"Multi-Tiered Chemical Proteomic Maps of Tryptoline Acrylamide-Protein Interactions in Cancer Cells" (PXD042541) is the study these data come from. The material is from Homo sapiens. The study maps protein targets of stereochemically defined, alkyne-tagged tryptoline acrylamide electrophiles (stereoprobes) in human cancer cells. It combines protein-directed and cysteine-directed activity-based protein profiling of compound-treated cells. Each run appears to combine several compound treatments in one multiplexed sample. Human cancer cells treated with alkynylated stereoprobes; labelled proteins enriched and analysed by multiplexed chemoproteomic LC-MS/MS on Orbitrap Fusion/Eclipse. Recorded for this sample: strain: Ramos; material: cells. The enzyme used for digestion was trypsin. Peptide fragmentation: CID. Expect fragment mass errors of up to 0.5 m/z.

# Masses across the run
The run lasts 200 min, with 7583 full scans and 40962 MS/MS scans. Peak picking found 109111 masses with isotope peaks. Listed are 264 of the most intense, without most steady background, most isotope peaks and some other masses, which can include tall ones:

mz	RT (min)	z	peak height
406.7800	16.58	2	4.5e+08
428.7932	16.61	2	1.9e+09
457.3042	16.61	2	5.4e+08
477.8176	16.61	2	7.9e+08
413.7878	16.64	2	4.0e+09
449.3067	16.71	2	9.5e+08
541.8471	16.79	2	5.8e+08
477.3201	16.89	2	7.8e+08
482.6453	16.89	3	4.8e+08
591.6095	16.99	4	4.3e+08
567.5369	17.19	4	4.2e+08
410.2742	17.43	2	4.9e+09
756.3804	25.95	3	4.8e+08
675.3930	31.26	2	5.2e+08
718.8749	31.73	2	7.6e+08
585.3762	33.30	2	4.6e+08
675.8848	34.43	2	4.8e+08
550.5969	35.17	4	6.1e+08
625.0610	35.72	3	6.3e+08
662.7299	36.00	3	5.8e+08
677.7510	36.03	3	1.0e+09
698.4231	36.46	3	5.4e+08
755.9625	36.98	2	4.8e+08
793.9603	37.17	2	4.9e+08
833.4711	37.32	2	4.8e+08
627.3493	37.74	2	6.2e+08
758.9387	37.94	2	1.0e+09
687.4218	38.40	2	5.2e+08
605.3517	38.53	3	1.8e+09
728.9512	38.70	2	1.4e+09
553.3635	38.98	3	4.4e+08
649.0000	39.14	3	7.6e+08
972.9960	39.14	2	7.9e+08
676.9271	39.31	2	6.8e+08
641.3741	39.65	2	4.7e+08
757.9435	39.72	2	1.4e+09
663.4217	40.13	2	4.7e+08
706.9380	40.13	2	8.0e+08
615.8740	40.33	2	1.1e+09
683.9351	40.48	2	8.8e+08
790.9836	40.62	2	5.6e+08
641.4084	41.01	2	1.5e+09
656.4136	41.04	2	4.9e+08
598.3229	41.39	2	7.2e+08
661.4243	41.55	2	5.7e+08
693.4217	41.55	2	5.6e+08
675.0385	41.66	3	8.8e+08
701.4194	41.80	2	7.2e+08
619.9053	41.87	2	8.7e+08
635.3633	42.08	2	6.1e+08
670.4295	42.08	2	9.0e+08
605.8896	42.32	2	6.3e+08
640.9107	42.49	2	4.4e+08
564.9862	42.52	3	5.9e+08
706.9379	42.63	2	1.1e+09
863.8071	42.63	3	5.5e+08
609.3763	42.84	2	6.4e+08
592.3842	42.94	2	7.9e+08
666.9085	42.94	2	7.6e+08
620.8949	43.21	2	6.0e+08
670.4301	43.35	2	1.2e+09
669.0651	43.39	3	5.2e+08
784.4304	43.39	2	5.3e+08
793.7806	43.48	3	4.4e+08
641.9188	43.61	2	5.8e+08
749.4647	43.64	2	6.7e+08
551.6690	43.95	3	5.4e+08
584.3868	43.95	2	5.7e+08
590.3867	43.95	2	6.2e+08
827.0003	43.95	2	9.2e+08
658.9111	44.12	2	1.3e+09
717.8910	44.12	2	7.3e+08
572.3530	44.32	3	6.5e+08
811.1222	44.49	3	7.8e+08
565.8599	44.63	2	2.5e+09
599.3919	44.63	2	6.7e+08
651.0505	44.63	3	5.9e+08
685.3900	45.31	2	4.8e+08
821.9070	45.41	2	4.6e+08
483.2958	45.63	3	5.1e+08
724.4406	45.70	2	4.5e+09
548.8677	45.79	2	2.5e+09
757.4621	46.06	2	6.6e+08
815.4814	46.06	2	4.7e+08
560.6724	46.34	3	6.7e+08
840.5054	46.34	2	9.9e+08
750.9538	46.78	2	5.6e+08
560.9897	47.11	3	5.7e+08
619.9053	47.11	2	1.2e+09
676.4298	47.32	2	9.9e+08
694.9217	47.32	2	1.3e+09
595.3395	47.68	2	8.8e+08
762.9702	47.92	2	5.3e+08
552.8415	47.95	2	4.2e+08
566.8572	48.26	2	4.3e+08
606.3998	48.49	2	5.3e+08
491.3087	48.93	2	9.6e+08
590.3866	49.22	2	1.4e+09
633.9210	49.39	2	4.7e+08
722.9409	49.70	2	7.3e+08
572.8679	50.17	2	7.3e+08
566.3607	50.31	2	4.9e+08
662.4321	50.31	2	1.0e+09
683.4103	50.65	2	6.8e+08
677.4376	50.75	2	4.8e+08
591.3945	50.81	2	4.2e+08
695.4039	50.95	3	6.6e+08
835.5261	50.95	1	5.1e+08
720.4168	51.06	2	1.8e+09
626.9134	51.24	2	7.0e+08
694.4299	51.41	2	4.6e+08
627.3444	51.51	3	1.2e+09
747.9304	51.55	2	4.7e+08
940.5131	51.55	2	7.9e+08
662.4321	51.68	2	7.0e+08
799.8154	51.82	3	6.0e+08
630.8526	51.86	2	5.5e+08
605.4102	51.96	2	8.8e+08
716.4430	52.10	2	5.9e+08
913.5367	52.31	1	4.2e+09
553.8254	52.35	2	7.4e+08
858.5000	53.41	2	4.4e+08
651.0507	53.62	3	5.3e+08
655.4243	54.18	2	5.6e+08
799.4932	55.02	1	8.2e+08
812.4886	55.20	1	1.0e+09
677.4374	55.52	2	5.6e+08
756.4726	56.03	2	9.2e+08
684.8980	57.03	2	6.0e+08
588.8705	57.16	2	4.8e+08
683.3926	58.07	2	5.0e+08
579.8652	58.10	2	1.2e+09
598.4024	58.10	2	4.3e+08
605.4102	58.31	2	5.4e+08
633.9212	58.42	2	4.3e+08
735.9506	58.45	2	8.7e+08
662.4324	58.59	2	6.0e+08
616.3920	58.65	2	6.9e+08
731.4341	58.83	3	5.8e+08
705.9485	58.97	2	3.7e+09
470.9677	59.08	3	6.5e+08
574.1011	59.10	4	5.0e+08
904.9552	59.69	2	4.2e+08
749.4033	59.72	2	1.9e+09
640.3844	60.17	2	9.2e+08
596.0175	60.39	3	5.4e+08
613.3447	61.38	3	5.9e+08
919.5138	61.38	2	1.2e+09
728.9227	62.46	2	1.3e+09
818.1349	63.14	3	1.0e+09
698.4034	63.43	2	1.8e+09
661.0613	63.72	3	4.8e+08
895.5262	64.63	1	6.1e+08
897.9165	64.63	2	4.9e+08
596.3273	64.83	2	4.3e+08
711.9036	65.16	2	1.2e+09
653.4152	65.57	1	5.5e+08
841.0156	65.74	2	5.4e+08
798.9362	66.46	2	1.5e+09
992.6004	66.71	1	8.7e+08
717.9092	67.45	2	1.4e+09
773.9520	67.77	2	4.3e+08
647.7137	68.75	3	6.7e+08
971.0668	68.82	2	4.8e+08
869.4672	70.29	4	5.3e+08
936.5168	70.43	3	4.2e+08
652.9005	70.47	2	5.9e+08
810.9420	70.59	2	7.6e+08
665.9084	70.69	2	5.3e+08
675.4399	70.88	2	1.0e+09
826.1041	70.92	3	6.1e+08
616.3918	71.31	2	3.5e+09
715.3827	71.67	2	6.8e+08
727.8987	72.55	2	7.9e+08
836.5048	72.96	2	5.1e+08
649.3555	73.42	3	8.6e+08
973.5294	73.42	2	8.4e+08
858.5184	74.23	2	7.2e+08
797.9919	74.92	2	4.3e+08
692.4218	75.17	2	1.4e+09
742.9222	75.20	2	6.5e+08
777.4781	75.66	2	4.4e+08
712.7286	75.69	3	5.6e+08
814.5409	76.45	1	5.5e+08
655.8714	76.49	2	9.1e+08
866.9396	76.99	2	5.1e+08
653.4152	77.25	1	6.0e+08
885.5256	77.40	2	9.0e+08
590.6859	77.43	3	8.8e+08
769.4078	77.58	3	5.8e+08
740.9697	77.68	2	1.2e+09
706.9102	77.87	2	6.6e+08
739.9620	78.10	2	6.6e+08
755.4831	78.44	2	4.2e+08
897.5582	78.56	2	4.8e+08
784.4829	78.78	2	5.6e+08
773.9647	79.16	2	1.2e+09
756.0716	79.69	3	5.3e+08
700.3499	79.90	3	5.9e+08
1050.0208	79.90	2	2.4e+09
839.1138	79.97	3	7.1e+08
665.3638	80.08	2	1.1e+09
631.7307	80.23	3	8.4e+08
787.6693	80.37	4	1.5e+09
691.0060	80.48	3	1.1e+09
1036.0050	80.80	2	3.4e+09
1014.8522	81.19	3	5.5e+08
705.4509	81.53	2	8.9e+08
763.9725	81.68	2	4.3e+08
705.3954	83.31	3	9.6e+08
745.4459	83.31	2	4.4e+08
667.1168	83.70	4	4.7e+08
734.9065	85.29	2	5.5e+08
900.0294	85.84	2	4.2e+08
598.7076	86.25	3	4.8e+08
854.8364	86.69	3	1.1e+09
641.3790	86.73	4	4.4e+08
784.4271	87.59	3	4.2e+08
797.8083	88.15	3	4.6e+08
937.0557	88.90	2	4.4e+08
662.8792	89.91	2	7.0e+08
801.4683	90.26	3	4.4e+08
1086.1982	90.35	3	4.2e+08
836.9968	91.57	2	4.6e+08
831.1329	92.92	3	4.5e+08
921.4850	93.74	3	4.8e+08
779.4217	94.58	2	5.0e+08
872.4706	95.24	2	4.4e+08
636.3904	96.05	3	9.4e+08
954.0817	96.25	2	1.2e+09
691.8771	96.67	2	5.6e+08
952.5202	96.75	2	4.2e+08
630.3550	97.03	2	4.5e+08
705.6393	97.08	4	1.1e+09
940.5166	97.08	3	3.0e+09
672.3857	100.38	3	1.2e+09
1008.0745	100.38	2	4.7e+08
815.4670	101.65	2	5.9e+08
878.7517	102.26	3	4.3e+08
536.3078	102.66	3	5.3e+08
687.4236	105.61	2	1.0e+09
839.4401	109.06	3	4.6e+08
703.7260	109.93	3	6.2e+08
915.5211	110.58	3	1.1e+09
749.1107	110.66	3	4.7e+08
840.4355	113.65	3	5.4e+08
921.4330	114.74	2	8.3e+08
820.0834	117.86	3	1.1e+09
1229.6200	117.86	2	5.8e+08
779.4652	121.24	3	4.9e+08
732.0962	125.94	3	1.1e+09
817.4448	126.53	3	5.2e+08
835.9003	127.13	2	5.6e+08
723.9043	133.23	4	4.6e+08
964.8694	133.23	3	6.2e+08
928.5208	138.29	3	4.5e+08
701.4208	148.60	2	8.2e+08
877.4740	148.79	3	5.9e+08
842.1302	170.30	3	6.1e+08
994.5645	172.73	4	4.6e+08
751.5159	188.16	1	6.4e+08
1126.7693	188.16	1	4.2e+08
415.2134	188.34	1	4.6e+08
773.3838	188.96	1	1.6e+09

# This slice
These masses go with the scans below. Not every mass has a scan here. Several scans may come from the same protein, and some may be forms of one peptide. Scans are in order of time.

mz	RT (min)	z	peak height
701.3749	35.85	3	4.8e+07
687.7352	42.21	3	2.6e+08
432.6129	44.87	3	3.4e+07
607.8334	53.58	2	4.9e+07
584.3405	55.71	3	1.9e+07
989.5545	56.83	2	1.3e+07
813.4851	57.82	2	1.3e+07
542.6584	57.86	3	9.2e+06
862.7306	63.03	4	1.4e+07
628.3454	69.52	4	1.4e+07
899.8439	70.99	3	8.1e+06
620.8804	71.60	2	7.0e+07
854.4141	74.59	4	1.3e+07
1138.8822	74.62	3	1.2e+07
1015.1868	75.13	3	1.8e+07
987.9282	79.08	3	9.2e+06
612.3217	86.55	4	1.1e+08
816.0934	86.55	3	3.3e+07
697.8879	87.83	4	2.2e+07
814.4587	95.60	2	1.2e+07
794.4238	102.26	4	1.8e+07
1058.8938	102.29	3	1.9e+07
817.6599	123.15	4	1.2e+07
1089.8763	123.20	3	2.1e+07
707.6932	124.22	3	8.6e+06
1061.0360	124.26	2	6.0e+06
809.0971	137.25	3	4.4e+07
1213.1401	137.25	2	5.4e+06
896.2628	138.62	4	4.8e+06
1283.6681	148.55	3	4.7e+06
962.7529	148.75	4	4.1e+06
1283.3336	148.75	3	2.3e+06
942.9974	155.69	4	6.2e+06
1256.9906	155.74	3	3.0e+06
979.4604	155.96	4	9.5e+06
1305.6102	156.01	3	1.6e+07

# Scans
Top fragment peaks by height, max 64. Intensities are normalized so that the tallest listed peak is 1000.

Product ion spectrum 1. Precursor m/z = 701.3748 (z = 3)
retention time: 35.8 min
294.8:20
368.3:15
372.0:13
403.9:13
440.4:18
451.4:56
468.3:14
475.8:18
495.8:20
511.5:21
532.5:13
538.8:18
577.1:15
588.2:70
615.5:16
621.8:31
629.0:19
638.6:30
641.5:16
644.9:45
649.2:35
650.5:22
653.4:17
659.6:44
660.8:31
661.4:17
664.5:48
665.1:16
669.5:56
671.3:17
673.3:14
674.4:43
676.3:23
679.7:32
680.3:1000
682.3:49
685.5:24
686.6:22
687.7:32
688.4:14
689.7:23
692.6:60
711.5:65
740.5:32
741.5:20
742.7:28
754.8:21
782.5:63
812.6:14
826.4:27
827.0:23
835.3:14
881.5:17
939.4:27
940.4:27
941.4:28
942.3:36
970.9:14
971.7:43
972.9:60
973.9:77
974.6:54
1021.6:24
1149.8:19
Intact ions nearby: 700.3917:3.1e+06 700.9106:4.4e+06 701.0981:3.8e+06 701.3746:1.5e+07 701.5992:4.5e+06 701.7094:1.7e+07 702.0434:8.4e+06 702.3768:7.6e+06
Peak assignments:
451.4 → y1
659.6 → y3
711.5 → b3
782.5 → b4
1021.6 → b7
511.5 → b7(2+)
826.4 → b12(2+)
Sequence: [TMTpro]-YQDAPAAQFM[Oxidation]AHK[TMTpro]
Reliability: strong
Alternatives: n/a

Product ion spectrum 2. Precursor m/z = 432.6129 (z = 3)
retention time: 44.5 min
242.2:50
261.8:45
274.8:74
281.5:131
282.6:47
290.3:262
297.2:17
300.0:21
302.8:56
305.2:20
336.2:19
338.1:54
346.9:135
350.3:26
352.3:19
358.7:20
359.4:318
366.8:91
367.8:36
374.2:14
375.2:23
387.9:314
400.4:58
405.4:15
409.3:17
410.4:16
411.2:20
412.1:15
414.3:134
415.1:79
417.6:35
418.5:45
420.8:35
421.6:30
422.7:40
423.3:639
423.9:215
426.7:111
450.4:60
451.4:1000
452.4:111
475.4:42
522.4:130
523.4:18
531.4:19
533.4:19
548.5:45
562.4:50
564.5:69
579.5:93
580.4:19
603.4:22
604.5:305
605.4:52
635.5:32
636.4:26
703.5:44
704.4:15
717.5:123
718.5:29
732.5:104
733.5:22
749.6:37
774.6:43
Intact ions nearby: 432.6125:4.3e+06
Peak assignments:
451.4 → y1
564.5 → y2
346.9 → y4(2+)
418.5 → b1
475.4 → b2
604.5 → b3
732.5 → b5
366.8 → b5(2+)
423.3 → b6(2+)
414.3 → b6-18(2+)
426.7 → prec-18(3+)
452.4 → y1 M+1
605.4 → b3 M+1
733.5 → b5 M+1
Sequence: [TMTpro]-LGEAGIK[TMTpro]
Reliability: moderate
Alternatives: [TMTpro]-STAPIAK[TMTpro] [very weak]

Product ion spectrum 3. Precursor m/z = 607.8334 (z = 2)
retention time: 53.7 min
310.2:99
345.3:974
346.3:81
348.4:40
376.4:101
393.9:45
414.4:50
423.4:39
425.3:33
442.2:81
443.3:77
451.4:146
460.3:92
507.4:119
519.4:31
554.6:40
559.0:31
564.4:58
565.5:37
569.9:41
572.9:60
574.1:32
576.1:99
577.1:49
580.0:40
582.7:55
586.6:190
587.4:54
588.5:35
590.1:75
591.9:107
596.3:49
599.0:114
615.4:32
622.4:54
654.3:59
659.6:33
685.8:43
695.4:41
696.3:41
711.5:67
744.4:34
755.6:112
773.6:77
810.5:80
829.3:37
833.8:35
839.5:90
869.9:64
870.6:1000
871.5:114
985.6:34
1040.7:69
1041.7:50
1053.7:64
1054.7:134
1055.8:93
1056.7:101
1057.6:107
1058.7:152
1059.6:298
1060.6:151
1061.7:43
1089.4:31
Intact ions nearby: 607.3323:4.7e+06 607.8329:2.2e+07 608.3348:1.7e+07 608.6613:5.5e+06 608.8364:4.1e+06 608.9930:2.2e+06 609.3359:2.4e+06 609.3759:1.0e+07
Peak assignments:
345.3 → y3
460.3 → y4
839.5 → y7
376.4 → b1
507.4 → b2
654.3 → b3
755.6 → b4
870.6 → b5
1040.7 → b7
348.4 → a1
599.0 → prec-18(2+)
871.5 → b5 M+1
1041.7 → b7 M+1
Sequence: [TMTpro]-AMFTN[Deamidated]GLR
Reliability: very strong
Alternatives: n/a

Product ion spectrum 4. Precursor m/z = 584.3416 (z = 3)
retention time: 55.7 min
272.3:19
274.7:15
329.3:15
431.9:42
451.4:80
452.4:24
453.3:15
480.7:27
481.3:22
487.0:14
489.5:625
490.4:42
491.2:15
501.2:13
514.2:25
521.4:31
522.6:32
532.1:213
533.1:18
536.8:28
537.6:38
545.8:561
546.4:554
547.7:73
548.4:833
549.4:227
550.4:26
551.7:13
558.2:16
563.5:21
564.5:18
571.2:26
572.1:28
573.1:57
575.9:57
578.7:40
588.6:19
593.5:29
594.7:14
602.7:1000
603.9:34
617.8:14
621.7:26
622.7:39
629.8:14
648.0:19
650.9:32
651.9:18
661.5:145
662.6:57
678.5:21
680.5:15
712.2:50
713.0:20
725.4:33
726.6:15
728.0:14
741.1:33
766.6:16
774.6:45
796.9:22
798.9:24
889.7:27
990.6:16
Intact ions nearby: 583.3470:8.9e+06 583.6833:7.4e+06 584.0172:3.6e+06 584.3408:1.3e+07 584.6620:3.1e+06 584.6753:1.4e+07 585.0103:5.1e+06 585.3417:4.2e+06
Peak assignments:
451.4 → y1
548.4 → y2
661.5 → y3
774.6 → y4
889.7 → y5
521.4 → b2
725.4 → b4
431.9 → b5(2+)
489.5 → b6(2+)
545.8 → b7(2+)
602.7 → b8(2+)
650.9 → b9(2+)
452.4 → y1 M+1
549.4 → y2 M+1
662.6 → y3 M+1
726.6 → b4 M+1
Sequence: [TMTpro]-SEGFHDILPK[TMTpro]
Reliability: very strong
Alternatives: n/a

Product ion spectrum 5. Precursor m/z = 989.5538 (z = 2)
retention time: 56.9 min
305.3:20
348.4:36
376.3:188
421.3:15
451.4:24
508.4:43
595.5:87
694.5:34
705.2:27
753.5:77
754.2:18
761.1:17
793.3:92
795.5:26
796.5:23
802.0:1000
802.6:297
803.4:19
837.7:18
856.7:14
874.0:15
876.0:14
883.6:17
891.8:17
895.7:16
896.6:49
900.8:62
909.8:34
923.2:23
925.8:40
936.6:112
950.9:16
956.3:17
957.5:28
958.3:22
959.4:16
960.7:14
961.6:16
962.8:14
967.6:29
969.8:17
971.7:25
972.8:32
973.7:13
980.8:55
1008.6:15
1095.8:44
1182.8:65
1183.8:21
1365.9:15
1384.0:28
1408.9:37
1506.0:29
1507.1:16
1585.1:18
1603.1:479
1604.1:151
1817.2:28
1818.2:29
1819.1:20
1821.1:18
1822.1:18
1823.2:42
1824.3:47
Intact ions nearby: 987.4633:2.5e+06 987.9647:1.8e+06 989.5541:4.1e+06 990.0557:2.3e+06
Peak assignments:
451.4 → y1
508.4 → y2
595.5 → y3
694.5 → y4
795.5 → y5
909.8 → y6
1095.8 → y7
1182.8 → y8
1408.9 → y10
705.2 → y10(2+)
1506.0 → y11
753.5 → y11(2+)
1603.1 → y12
802.0 → y12(2+)
376.3 → b1
883.6 → b6
1384.0 → b10
793.3 → y12-18(2+)
348.4 → a1
980.8 → prec-18(2+)
1507.1 → y11 M+1
1604.1 → y12 M+1
Sequence: [TMTpro]-APPPESWNTVSGK[TMTpro]
Reliability: very strong
Alternatives: n/a

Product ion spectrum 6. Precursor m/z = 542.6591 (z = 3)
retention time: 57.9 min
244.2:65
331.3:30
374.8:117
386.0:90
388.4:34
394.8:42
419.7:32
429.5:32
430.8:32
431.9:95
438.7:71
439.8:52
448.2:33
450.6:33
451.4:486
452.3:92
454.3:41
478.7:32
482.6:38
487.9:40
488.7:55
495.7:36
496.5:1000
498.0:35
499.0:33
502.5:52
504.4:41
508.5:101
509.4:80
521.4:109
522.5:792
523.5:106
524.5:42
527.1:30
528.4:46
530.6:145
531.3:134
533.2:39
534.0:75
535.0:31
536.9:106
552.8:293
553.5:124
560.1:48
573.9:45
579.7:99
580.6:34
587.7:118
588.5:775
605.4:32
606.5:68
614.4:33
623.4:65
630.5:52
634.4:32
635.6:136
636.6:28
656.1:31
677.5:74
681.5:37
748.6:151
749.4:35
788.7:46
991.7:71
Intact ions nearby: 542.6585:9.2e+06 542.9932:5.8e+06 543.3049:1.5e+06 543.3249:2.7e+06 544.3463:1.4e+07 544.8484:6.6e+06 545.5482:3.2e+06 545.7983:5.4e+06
Peak assignments:
451.4 → y1
522.5 → y2
635.6 → y3
606.5 → b3
677.5 → b4
748.6 → b5
374.8 → b5(2+)
431.9 → b6(2+)
991.7 → b7
496.5 → b7(2+)
552.8 → b8(2+)
588.5 → b9(2+)
504.4 → y2-18
536.9 → prec-18(3+)
452.3 → y1 M+1
523.5 → y2 M+1
636.6 → y3 M+1
749.4 → b5 M+1
Sequence: [TMTpro]-MVAAANEIAK[TMTpro]
Reliability: very strong
Alternatives: n/a

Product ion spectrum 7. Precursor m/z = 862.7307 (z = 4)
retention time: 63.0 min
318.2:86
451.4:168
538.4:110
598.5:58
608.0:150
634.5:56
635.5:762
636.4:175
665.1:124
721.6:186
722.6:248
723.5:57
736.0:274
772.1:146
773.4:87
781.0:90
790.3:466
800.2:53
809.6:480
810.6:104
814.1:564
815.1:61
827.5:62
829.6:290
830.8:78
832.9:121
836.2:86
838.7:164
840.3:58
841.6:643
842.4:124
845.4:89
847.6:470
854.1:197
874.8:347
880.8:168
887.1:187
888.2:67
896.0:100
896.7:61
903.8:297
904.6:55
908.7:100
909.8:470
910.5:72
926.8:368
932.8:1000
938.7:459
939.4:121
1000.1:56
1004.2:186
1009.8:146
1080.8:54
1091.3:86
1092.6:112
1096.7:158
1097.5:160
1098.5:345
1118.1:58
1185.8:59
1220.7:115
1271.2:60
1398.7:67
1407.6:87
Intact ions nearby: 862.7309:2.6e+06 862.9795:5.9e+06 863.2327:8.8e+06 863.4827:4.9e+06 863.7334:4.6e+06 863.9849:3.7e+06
Peak assignments:
451.4 → y1
538.4 → y2
635.5 → y3
318.2 → y3(2+)
722.6 → y4
809.6 → y5
908.7 → y6
1009.8 → y7
1080.8 → y8
838.7 → y10(2+)
896.0 → y11(2+)
1004.2 → y13(2+)
1118.1 → y15(2+)
608.0 → b8(2+)
665.1 → b9(2+)
721.6 → b10(2+)
772.1 → b11(2+)
829.6 → b12(2+)
736.0 → b14(3+)
790.3 → b15(3+)
814.1 → b16(3+)
1271.2 → b17(2+)
847.6 → b17(3+)
880.8 → b18(3+)
909.8 → b19(3+)
1407.6 → b20(2+)
938.7 → b20(3+)
1000.1 → b22(3+)
887.1 → b13(2+) or y11-18(2+)
636.4 → y3 M+1
723.5 → y4 M+1
810.6 → y5 M+1
Sequence: [TMTpro]-RPEPSTLENITDDK[TMTpro]YATVSSPSK[TMTpro]
Reliability: very strong
Alternatives: n/a

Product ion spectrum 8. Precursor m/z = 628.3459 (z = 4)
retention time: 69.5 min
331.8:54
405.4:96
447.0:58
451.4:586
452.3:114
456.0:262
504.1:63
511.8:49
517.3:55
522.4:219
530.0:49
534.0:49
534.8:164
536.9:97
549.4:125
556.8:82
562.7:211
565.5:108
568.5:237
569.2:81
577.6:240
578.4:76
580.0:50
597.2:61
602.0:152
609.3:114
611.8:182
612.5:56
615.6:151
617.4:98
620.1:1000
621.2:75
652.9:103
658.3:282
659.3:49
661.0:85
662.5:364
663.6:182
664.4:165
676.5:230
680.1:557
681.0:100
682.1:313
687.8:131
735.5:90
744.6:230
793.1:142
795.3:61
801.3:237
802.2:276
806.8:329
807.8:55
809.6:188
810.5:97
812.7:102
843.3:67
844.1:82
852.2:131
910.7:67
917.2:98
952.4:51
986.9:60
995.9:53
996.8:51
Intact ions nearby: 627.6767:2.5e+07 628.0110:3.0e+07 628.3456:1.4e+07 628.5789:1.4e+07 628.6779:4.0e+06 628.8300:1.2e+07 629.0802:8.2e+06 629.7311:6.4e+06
Peak assignments: no assignments
Sequence: unassigned

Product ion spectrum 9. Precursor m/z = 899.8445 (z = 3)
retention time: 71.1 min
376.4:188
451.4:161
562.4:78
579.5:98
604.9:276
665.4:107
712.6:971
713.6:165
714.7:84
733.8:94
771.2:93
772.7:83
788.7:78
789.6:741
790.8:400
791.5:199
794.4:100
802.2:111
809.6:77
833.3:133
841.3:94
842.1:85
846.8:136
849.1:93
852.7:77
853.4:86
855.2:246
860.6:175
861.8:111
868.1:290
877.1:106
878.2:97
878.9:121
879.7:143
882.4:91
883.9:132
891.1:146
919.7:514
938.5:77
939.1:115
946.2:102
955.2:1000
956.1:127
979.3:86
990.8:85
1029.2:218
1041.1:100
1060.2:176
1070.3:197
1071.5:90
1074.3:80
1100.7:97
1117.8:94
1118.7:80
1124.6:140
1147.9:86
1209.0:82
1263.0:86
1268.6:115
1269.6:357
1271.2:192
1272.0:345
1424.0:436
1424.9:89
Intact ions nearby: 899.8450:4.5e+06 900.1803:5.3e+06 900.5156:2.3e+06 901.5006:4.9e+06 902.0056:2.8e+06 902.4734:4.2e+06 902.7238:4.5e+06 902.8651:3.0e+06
Peak assignments:
451.4 → y1
579.5 → y2
789.6 → y4
860.6 → y5
1117.8 → y7
604.9 → b5(2+)
733.8 → b7(2+)
855.2 → b9(2+)
919.7 → b10(2+)
955.2 → b11(2+)
1060.2 → b13(2+)
562.4 → y2-17
946.2 → b11-18(2+)
790.8 → y4 M+1
1118.7 → y7 M+1
Sequence: [TMTpro]-K[TMTpro]GWLDQEDQEAPLQK[TMTpro]
Reliability: very strong
Alternatives: n/a

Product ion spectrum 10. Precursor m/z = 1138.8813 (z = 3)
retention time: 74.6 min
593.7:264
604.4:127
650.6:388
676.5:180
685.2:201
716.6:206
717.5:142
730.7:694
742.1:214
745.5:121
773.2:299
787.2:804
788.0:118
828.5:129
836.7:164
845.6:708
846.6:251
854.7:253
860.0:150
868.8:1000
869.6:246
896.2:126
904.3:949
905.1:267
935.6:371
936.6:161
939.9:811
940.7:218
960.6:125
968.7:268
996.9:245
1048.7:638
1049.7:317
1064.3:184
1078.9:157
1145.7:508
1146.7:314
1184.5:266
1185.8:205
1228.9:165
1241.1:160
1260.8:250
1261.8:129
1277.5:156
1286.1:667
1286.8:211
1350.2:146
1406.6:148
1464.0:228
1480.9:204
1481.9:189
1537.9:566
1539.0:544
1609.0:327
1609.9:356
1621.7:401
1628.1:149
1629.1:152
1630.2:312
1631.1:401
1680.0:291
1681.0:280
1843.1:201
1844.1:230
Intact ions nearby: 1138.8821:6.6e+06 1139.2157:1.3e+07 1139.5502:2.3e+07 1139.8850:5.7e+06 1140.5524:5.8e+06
Peak assignments:
604.4 → y5
845.6 → y7
960.6 → y8
1145.7 → y10
1260.8 → y11
1480.9 → y13
1537.9 → y14
1609.0 → y15
1680.0 → y16
1843.1 → y17
1184.5 → y21(2+)
676.5 → b5
836.7 → b6
935.6 → b7
1048.7 → b8
1185.8 → b9
593.7 → b9(2+)
650.6 → b10(2+)
730.7 → b11(2+)
787.2 → b12(2+)
868.8 → b13(2+)
904.3 → b14(2+)
939.9 → b15(2+)
996.9 → b17(2+)
1286.1 → b22(2+)
1406.6 → b24(2+)
828.5 → y7-17
846.6 → y7 M+1
936.6 → b7 M+1
1049.7 → b8 M+1
1146.7 → y10 M+1
1261.8 → y11 M+1
1481.9 → y13 M+1
1539.0 → y14 M+1
1609.9 → y15 M+1
1681.0 → y16 M+1
1844.1 → y17 M+1
Sequence: [TMTpro]-SGAGVC[Carbamidomethyl]VLHNC[Carbamidomethyl]IYAAGGYDGQDQLNSVER
Reliability: very strong
Alternatives: n/a

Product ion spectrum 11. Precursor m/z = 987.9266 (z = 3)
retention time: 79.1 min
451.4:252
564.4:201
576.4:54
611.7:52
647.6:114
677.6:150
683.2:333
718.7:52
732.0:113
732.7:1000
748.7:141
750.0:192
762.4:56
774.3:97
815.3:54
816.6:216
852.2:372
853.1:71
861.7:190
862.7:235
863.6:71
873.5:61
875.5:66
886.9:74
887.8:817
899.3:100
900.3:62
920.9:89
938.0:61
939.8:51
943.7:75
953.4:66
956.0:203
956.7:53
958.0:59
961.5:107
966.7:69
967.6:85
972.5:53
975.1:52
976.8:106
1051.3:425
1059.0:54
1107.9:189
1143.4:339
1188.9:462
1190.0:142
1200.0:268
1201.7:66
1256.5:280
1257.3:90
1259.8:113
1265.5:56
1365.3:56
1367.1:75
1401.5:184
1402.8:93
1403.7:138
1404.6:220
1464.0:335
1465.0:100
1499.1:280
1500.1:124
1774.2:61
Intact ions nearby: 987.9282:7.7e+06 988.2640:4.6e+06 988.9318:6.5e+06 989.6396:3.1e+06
Peak assignments:
451.4 → y1
564.4 → y2
677.6 → y3
748.7 → y4
861.7 → y5
976.8 → y6
1188.9 → y8
1259.8 → y9
1499.1 → y12
750.0 → y12(2+)
576.4 → b4(2+)
647.6 → b6(2+)
683.2 → b7(2+)
1464.0 → b8
732.7 → b8(2+)
816.6 → b10(2+)
852.2 → b11(2+)
1774.2 → b12
887.8 → b12(2+)
1051.3 → b15(2+)
1107.9 → b16(2+)
1143.4 → b17(2+)
1200.0 → b18(2+)
1256.5 → b19(2+)
1190.0 → y8 M+1
1465.0 → b8 M+1
1500.1 → y12 M+1
Sequence: [TMTpro]-K[TMTpro]REEAAAVPAAAPDDLALLK[TMTpro]
Reliability: very strong
Alternatives: n/a

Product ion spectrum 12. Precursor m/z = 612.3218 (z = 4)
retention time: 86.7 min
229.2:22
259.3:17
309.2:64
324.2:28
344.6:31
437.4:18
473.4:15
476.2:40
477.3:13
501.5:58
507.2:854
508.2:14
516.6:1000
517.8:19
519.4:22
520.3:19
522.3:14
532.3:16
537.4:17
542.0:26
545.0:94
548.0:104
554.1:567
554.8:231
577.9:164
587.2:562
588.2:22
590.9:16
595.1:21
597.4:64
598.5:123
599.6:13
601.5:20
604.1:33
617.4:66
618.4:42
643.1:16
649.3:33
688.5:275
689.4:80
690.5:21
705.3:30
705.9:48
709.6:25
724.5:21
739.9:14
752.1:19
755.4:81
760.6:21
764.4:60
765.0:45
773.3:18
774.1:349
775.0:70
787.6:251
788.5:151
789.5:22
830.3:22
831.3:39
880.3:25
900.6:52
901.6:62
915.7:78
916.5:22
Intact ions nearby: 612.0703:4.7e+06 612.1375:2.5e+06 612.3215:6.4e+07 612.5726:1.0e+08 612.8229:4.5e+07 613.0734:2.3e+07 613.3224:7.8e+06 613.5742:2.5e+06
Peak assignments:
617.4 → y5
309.2 → y5(2+)
688.5 → y6
787.6 → y7
900.6 → y8
519.4 → y9(2+)
597.4 → b2
548.0 → b6(2+)
774.1 → b9(2+)
516.6 → b9(3+)
554.1 → b10(3+)
587.2 → b11(3+)
689.4 → y6 M+1
788.5 → y7 M+1
Sequence: [TMTpro]-YEPERDEWHLVAPMLTR
Reliability: very strong
Alternatives: n/a

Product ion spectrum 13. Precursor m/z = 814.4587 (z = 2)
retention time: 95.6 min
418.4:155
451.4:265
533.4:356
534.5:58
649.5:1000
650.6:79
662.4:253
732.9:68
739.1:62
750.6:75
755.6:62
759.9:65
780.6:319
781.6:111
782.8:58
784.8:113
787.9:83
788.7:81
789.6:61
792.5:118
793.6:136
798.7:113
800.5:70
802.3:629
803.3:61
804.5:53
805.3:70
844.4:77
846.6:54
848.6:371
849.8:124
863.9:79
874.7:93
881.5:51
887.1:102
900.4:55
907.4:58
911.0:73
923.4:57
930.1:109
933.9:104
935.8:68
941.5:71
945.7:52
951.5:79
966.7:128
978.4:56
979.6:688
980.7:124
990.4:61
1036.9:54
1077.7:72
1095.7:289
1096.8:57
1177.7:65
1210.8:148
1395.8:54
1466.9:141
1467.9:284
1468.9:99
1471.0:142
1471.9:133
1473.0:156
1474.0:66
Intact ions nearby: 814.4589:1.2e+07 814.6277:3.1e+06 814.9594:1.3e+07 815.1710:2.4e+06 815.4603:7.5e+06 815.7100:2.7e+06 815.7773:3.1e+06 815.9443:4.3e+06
Peak assignments:
451.4 → y1
649.5 → y3
780.6 → y4
966.7 → y5
1095.7 → y6
1210.8 → y7
418.4 → b1
533.4 → b2
662.4 → b3
848.6 → b4
979.6 → b5
1177.7 → b7
1077.7 → y6-18
951.5 → a5
650.6 → y3 M+1
781.6 → y4 M+1
980.7 → b5 M+1
1096.8 → y6 M+1
Sequence: [TMTpro]-LDEWMPTK[TMTpro]
Reliability: very strong
Alternatives: n/a

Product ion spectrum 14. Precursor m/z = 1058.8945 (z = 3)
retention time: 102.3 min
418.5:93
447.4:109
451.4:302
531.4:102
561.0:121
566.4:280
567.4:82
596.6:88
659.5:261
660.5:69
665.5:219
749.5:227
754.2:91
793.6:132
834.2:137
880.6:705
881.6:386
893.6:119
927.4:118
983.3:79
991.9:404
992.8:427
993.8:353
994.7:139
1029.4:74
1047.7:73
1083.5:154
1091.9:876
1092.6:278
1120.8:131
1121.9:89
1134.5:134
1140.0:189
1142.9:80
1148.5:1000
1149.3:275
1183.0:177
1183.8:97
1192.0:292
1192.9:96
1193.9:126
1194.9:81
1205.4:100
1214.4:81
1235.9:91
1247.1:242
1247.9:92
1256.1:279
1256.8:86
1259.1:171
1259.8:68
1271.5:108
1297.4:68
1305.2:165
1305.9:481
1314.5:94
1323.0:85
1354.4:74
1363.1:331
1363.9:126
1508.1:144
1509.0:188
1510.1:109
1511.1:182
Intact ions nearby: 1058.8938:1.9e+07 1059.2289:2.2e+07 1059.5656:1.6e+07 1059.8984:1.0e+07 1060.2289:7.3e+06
Peak assignments:
451.4 → y1
566.4 → y2
665.5 → y3
793.6 → y4
880.6 → y5
1193.9 → y8
1509.0 → y10
1259.1 → y19(2+)
1323.0 → y20(2+)
418.5 → b1
531.4 → b2
659.5 → b3
893.6 → b5
447.4 → b5(2+)
1120.8 → b7
561.0 → b7(2+)
596.6 → b8(2+)
754.2 → b11(2+)
834.2 → b12(2+)
927.4 → b13(2+)
991.9 → b14(2+)
1148.5 → b17(2+)
1305.2 → b20(2+)
1363.1 → b21(2+)
992.8 → y14(2+) or b6
1091.9 → b16(2+) or y16(2+)
1192.0 → b18(2+) or b8
567.4 → y2 M+1
660.5 → b3 M+1
881.6 → y5 M+1
1121.9 → b7 M+1
1194.9 → y8 M+1
1510.1 → y10 M+1
Sequence: [TMTpro]-LIQPHVQASNNC[Carbamidomethyl]WEEAISQVDK[TMTpro]
Reliability: very strong
Alternatives: n/a

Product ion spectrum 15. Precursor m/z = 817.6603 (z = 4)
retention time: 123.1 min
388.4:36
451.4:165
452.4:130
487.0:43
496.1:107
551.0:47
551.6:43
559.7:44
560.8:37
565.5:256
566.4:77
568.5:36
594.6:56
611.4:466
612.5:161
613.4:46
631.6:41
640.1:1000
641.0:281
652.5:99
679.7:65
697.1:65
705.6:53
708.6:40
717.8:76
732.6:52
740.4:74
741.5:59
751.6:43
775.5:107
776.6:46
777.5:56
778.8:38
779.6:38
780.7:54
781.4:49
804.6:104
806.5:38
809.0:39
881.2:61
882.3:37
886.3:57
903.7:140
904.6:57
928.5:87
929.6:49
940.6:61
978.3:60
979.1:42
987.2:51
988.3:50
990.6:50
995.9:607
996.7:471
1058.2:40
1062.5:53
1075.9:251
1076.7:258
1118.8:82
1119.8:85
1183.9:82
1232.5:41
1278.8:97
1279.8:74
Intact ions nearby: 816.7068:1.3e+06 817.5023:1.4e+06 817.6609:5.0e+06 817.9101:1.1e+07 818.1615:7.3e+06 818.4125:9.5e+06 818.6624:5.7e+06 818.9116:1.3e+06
Peak assignments:
451.4 → y1
611.4 → y2
740.4 → y3
928.5 → y5
995.9 → y16(2+)
1075.9 → y17(2+)
565.5 → b2
775.5 → b4
903.7 → b5
990.6 → b6
496.1 → b6(2+)
1118.8 → b7
1278.8 → b8
640.1 → b8(2+)
566.4 → b2 M+1
612.5 → y2 M+1
776.6 → b4 M+1
904.6 → b5 M+1
1279.8 → b8 M+1
Sequence: [TMTpro]-FLPLQSQC[Carbamidomethyl]PEGAGDAVMYASTEC[Carbamidomethyl]K[TMTpro]
Reliability: very strong
Alternatives: n/a

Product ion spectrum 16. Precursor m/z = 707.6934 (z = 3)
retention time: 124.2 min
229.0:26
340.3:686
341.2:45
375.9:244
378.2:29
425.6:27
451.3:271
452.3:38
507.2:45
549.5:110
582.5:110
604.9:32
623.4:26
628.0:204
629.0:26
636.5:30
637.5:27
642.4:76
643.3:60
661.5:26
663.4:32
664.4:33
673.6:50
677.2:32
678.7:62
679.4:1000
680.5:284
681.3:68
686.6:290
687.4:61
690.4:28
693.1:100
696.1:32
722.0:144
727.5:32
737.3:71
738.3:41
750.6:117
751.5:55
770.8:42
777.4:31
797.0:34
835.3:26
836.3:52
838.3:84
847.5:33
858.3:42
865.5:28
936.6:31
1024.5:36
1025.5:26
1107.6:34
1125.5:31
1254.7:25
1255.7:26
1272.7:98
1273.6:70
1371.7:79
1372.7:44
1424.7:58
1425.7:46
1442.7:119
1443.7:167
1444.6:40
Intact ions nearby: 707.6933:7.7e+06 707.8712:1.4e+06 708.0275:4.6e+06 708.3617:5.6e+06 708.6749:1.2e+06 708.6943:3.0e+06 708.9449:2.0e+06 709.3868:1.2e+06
Peak assignments:
451.3 → y1
582.5 → y2
679.4 → y3
340.3 → y3(2+)
750.6 → y4
375.9 → y4(2+)
549.5 → y7(2+)
642.4 → y8(2+)
693.1 → y9(2+)
378.2 → b3
507.2 → b4
737.3 → b6
838.3 → b7
1024.5 → b8
1125.5 → b9
1272.7 → b10
1371.7 → b11
686.6 → b11(2+)
1442.7 → b12
722.0 → b12(2+)
661.5 → y3-18
1107.6 → b9-18
1254.7 → b10-18
628.0 → b10-18(2+)
1424.7 → b12-18
452.3 → y1 M+1
680.5 → y3 M+1
738.3 → b6 M+1
751.5 → y4 M+1
1025.5 → b8 M+1
1273.6 → b10 M+1
1372.7 → b11 M+1
1425.7 → b12-18 M+1
Sequence: YDVETETWTFVAPMK[TMTpro]
Reliability: very strong
Alternatives: n/a

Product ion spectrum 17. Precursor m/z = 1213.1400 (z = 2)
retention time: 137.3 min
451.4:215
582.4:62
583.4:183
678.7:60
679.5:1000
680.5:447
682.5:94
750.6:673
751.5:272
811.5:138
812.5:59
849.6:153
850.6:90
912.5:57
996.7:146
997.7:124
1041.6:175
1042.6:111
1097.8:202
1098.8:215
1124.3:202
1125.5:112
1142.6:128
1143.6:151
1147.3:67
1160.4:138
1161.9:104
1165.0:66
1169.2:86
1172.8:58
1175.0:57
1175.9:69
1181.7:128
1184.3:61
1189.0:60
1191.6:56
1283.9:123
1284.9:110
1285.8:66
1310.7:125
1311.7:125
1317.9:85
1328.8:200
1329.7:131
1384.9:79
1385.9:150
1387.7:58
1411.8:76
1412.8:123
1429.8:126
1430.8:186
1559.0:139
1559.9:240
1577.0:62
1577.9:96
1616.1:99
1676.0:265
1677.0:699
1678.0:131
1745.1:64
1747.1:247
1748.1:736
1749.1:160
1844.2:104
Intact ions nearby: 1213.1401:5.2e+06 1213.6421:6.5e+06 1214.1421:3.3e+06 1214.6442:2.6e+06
Compared with scan 16, this peptide measures about 304.21 Da heavier. The peaks in common include that scan's y1, y2, y3 and y4. Shifted by that mass: that scan's b3 to 682.5, b4 to 811.5, b6 to 1041.6, b7 to 1142.6, b8 to 1328.8.
Peak assignments:
451.4 → y1
582.4 → y2
679.5 → y3
750.6 → y4
849.6 → y5
996.7 → y6
1097.8 → y7
1283.9 → y8
1384.9 → y9
583.4 → b2
682.5 → b3
811.5 → b4
912.5 → b5
1041.6 → b6
1142.6 → b7
1328.8 → b8
1429.8 → b9
1577.0 → b10
1676.0 → b11
1844.2 → b13
1310.7 → b8-18
1411.8 → b9-18
680.5 → y3 M+1
751.5 → y4 M+1
812.5 → b4 M+1
850.6 → y5 M+1
1042.6 → b6 M+1
1284.9 → y8 M+1
1311.7 → b8-18 M+1
1329.7 → b8 M+1
Sequence: [TMTpro]-YDVETETWTFVAPMK[TMTpro]
Reliability: very strong
Alternatives: n/a

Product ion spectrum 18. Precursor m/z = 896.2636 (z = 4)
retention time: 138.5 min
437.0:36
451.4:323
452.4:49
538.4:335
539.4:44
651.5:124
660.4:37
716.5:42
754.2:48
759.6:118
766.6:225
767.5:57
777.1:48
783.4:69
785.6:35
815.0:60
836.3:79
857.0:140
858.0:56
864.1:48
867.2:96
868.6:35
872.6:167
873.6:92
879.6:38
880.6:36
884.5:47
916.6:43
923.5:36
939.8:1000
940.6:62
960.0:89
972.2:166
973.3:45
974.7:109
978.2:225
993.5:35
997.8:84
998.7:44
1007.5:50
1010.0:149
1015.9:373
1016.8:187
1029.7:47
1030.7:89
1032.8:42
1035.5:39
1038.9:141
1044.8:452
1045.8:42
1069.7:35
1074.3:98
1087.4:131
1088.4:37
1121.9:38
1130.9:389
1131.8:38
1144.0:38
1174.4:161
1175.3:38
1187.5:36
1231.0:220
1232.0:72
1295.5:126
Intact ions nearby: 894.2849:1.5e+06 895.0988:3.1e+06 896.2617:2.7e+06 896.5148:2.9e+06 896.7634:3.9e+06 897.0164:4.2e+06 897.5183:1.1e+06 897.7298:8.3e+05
Peak assignments:
451.4 → y1
538.4 → y2
651.5 → y3
766.6 → y4
879.6 → y5
660.4 → b3
759.6 → b4
872.6 → b5
867.2 → b10(2+)
960.0 → b12(2+)
1074.3 → b14(2+)
1130.9 → b15(2+)
1174.4 → b16(2+)
1231.0 → b17(2+)
1295.5 → b18(2+)
452.4 → y1 M+1
539.4 → y2 M+1
767.5 → y4 M+1
873.6 → b5 M+1
Sequence: [TMTpro]-QNIVLPSDEK[TMTpro]GELDLSLENLDLSK[TMTpro]
Reliability: very strong
Alternatives: n/a

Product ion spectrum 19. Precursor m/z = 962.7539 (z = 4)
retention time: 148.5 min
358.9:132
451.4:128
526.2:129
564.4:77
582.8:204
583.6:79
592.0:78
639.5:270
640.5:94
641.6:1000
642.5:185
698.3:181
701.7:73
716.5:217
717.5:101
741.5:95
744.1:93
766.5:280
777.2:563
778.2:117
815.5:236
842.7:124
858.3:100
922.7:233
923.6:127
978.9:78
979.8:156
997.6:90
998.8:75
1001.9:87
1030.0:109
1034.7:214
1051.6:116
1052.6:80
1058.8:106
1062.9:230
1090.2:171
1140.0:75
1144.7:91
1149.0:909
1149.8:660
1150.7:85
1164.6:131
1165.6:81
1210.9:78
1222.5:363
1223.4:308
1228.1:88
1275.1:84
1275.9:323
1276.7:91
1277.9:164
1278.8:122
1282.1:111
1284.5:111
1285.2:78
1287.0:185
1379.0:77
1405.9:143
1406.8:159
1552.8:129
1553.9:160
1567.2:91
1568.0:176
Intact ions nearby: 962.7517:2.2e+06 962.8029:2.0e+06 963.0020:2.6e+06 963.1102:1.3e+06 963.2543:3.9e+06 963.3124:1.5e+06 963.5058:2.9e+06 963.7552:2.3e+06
Peak assignments:
451.4 → y1
716.5 → y4
358.9 → y4(2+)
1282.1 → y9
641.6 → y9(2+)
698.3 → y10(2+)
741.5 → y11(2+)
842.7 → y13(2+)
978.9 → y15(2+)
1149.0 → y18(2+)
766.5 → y18(3+)
1222.5 → y19(2+)
815.5 → y19(3+)
564.4 → b3
1051.6 → b7
1164.6 → b8
1277.9 → b9
1405.9 → b10
1552.8 → b11
777.2 → b11(2+)
1228.1 → b19(2+)
1284.5 → b20(2+)
1567.2 → b25(2+)
1140.0 → y18-18(2+)
922.7 → y14(2+) or b6
1034.7 → b7-17 or y16-18(2+)
717.5 → y4 M+1
1052.6 → b7 M+1
1165.6 → b8 M+1
1278.8 → b9 M+1
Sequence: [TMTpro]-ASTDNEELLQFPLELC[Carbamidomethyl]SDSLPSHPFPPAK[TMTpro]
Reliability: very strong
Alternatives: n/a

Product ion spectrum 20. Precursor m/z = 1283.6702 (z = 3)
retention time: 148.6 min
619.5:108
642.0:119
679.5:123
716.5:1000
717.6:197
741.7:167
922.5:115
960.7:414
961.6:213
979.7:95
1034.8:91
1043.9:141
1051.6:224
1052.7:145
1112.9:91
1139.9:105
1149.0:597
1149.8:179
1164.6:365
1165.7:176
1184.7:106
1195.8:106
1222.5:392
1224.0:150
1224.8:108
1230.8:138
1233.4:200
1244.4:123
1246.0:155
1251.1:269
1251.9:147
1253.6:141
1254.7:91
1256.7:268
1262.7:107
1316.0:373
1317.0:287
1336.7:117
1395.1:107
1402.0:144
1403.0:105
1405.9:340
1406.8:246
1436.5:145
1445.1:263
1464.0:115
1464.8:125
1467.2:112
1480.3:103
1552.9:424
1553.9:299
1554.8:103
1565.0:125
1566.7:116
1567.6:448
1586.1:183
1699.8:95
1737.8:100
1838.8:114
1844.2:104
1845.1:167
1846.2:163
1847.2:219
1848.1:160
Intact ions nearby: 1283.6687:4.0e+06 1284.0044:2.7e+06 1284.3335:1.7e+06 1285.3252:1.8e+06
Peak assignments:
619.5 → y3
716.5 → y4
960.7 → y6
1184.7 → y8
741.7 → y11(2+)
1043.9 → y16(2+)
1149.0 → y18(2+)
1222.5 → y19(2+)
1464.0 → y23(2+)
679.5 → b4
1051.6 → b7
1164.6 → b8
1405.9 → b10
1552.9 → b11
1445.1 → b23(2+)
1034.8 → y16-18(2+)
1139.9 → y18-18(2+)
922.5 → b6 or y14(2+)
717.6 → y4 M+1
961.6 → y6 M+1
1052.7 → b7 M+1
1165.7 → b8 M+1
1406.8 → b10 M+1
1553.9 → b11 M+1
Sequence: [TMTpro]-ASTDNEELLQFPLELC[Carbamidomethyl]SDSLPSHPFPPAK[TMTpro] at M+1
Reliability: strong
Alternatives: n/a

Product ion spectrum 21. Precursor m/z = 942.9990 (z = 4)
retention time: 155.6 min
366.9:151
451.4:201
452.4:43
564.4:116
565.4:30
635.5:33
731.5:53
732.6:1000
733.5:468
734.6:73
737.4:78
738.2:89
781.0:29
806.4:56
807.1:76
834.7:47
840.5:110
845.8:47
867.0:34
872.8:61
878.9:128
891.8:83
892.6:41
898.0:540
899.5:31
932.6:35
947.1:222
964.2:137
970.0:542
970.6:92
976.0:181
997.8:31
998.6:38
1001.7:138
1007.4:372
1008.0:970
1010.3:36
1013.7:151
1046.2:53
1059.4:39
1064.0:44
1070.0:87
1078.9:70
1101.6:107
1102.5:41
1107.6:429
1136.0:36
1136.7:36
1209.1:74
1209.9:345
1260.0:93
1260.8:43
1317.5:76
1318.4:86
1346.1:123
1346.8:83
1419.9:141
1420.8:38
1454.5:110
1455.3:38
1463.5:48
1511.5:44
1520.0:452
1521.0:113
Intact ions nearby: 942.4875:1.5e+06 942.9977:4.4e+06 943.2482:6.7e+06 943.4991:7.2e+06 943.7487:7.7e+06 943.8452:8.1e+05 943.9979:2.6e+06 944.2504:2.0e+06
Peak assignments:
451.4 → y1
564.4 → y2
635.5 → y3
732.6 → y4
366.9 → y4(2+)
845.8 → y5
932.6 → y6
1136.7 → y8
976.0 → y15(2+)
1010.3 → b16(2+)
1078.9 → b17(2+)
1209.1 → b19(2+)
1346.1 → b22(2+)
1070.0 → b17-18(2+) or b17-17(2+)
1260.0 → b20(2+) or y20-18(2+)
452.4 → y1 M+1
565.4 → y2 M+1
733.5 → y4 M+1
Sequence: [TMTpro]-ELGLGLSEEQISEEEAHNFTDGFSLPALK[TMTpro]
Reliability: very strong
Alternatives: n/a

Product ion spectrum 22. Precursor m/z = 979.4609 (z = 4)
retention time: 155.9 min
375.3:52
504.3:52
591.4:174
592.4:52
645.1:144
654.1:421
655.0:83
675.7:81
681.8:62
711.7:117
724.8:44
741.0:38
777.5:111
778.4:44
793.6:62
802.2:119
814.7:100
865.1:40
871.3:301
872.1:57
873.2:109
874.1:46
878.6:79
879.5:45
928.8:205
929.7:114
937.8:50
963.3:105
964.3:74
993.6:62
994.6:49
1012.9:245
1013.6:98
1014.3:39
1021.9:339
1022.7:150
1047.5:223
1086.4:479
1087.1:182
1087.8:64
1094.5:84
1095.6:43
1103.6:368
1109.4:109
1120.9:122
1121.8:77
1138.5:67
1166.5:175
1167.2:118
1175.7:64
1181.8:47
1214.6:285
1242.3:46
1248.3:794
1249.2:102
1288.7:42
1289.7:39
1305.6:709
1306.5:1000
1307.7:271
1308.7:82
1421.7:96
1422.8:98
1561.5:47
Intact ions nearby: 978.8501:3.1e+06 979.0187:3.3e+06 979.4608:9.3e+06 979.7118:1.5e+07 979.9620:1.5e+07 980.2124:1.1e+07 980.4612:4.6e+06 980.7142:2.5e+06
Peak assignments:
375.3 → y3
504.3 → y4
591.4 → y5
777.5 → y6
878.6 → y7
993.6 → y8
1094.5 → y9
1306.5 → y11
654.1 → y11(2+)
1421.7 → y12
711.7 → y12(2+)
873.2 → y14(2+)
937.8 → y15(2+)
793.6 → b4
741.0 → b11(2+)
814.7 → b12(2+)
871.3 → b13(2+)
1021.9 → b16(2+)
1086.4 → b17(2+)
1166.5 → b18(2+)
1305.6 → b20(2+)
1288.7 → y11-18
963.3 → b15-18(2+)
1012.9 → b16-18(2+)
928.8 → b14(2+) or y15-18(2+)
592.4 → y5 M+1
778.4 → y6 M+1
879.5 → y7 M+1
994.6 → y8 M+1
1095.6 → y9 M+1
1289.7 → y11-18 M+1
Sequence: [TMTpro]-IYVLGGYDGHTFLDSVEC[Carbamidomethyl]YDPDTDTWSEVTR
Reliability: very strong
Alternatives: n/a

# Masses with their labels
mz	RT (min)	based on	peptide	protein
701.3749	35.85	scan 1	[TMTpro]-YQDAPAAQFM[Oxidation]AHK[TMTpro]	KEAP1
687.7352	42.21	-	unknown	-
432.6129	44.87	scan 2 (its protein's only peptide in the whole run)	[TMTpro]-LGEAGIK[TMTpro] (uncertain)	AS3MT, if the peptide is right (rests on one peptide)
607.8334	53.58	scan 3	[TMTpro]-AMFTN[Deamidated]GLR	KEAP1
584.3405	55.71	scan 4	[TMTpro]-SEGFHDILPK[TMTpro]	MAP7D3
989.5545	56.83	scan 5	[TMTpro]-APPPESWNTVSGK[TMTpro]	OTUD4
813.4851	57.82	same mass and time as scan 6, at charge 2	[TMTpro]-MVAAANEIAK[TMTpro]	MAP7D3
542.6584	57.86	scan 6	[TMTpro]-MVAAANEIAK[TMTpro]	MAP7D3
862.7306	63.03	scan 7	[TMTpro]-RPEPSTLENITDDK[TMTpro]YATVSSPSK[TMTpro]	OTUD4
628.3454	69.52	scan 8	unknown	-
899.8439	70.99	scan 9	[TMTpro]-K[TMTpro]GWLDQEDQEAPLQK[TMTpro]	MAP7D3
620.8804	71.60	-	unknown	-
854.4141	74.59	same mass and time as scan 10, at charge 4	[TMTpro]-SGAGVC[Carbamidomethyl]VLHNC[Carbamidomethyl]IYAAGGYDGQDQLNSVER	KEAP1
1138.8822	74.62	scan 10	[TMTpro]-SGAGVC[Carbamidomethyl]VLHNC[Carbamidomethyl]IYAAGGYDGQDQLNSVER	KEAP1
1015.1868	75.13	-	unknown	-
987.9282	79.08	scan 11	[TMTpro]-K[TMTpro]REEAAAVPAAAPDDLALLK[TMTpro]	MTDH
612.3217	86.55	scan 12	[TMTpro]-YEPERDEWHLVAPMLTR	KEAP1
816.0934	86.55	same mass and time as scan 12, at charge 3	[TMTpro]-YEPERDEWHLVAPMLTR	KEAP1
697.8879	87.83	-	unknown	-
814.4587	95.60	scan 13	[TMTpro]-LDEWMPTK[TMTpro]	MRPL39
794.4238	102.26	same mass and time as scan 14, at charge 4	[TMTpro]-LIQPHVQASNNC[Carbamidomethyl]WEEAISQVDK[TMTpro]	VEZT
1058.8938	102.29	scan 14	[TMTpro]-LIQPHVQASNNC[Carbamidomethyl]WEEAISQVDK[TMTpro]	VEZT
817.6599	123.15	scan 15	[TMTpro]-FLPLQSQC[Carbamidomethyl]PEGAGDAVMYASTEC[Carbamidomethyl]K[TMTpro]	KEAP1
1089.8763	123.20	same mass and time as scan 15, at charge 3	[TMTpro]-FLPLQSQC[Carbamidomethyl]PEGAGDAVMYASTEC[Carbamidomethyl]K[TMTpro]	KEAP1
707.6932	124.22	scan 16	YDVETETWTFVAPMK[TMTpro]	KEAP1
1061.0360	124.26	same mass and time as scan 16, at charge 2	YDVETETWTFVAPMK[TMTpro]	KEAP1
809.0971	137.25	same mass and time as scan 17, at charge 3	[TMTpro]-YDVETETWTFVAPMK[TMTpro]	KEAP1
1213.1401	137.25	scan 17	[TMTpro]-YDVETETWTFVAPMK[TMTpro]	KEAP1
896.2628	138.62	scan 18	[TMTpro]-QNIVLPSDEK[TMTpro]GELDLSLENLDLSK[TMTpro]	OTUD4
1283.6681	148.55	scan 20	[TMTpro]-ASTDNEELLQFPLELC[Carbamidomethyl]SDSLPSHPFPPAK[TMTpro] at M+1	C2CD5
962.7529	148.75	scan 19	[TMTpro]-ASTDNEELLQFPLELC[Carbamidomethyl]SDSLPSHPFPPAK[TMTpro]	C2CD5
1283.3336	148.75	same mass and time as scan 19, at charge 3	[TMTpro]-ASTDNEELLQFPLELC[Carbamidomethyl]SDSLPSHPFPPAK[TMTpro]	C2CD5
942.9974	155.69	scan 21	[TMTpro]-ELGLGLSEEQISEEEAHNFTDGFSLPALK[TMTpro]	VEZT
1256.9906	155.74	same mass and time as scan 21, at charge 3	[TMTpro]-ELGLGLSEEQISEEEAHNFTDGFSLPALK[TMTpro]	VEZT
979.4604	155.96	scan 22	[TMTpro]-IYVLGGYDGHTFLDSVEC[Carbamidomethyl]YDPDTDTWSEVTR	KEAP1
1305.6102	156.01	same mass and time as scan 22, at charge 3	[TMTpro]-IYVLGGYDGHTFLDSVEC[Carbamidomethyl]YDPDTDTWSEVTR	KEAP1

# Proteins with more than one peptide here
- Scans 1, 3, 10, 12, 15, 16, 17 and 22: 7 peptides of Kelch-like ECH-associated protein 1 (KEAP1, Q14145). These scans cover residues 16-39, 85-97, 109-116, 443-459, 508-551 and 566-596 of its 624 residues.
- Scans 4, 6 and 9: 3 peptides of MAP7 domain-containing protein 3 (MAP7D3, Q8IWC1). These scans cover residues 23-32, 665-679 and 860-869 of its 876 residues.
- Scans 5, 7 and 18: 3 peptides of OTU domain-containing protein 4 (OTUD4, Q01804). These scans cover residues 331-343, 527-549 and 878-901 of its 1114 residues.
- Scans 14 and 21: 2 peptides of Vezatin (VEZT, Q9HBM0). These scans cover residues 304-332 and 477-498 of its 779 residues.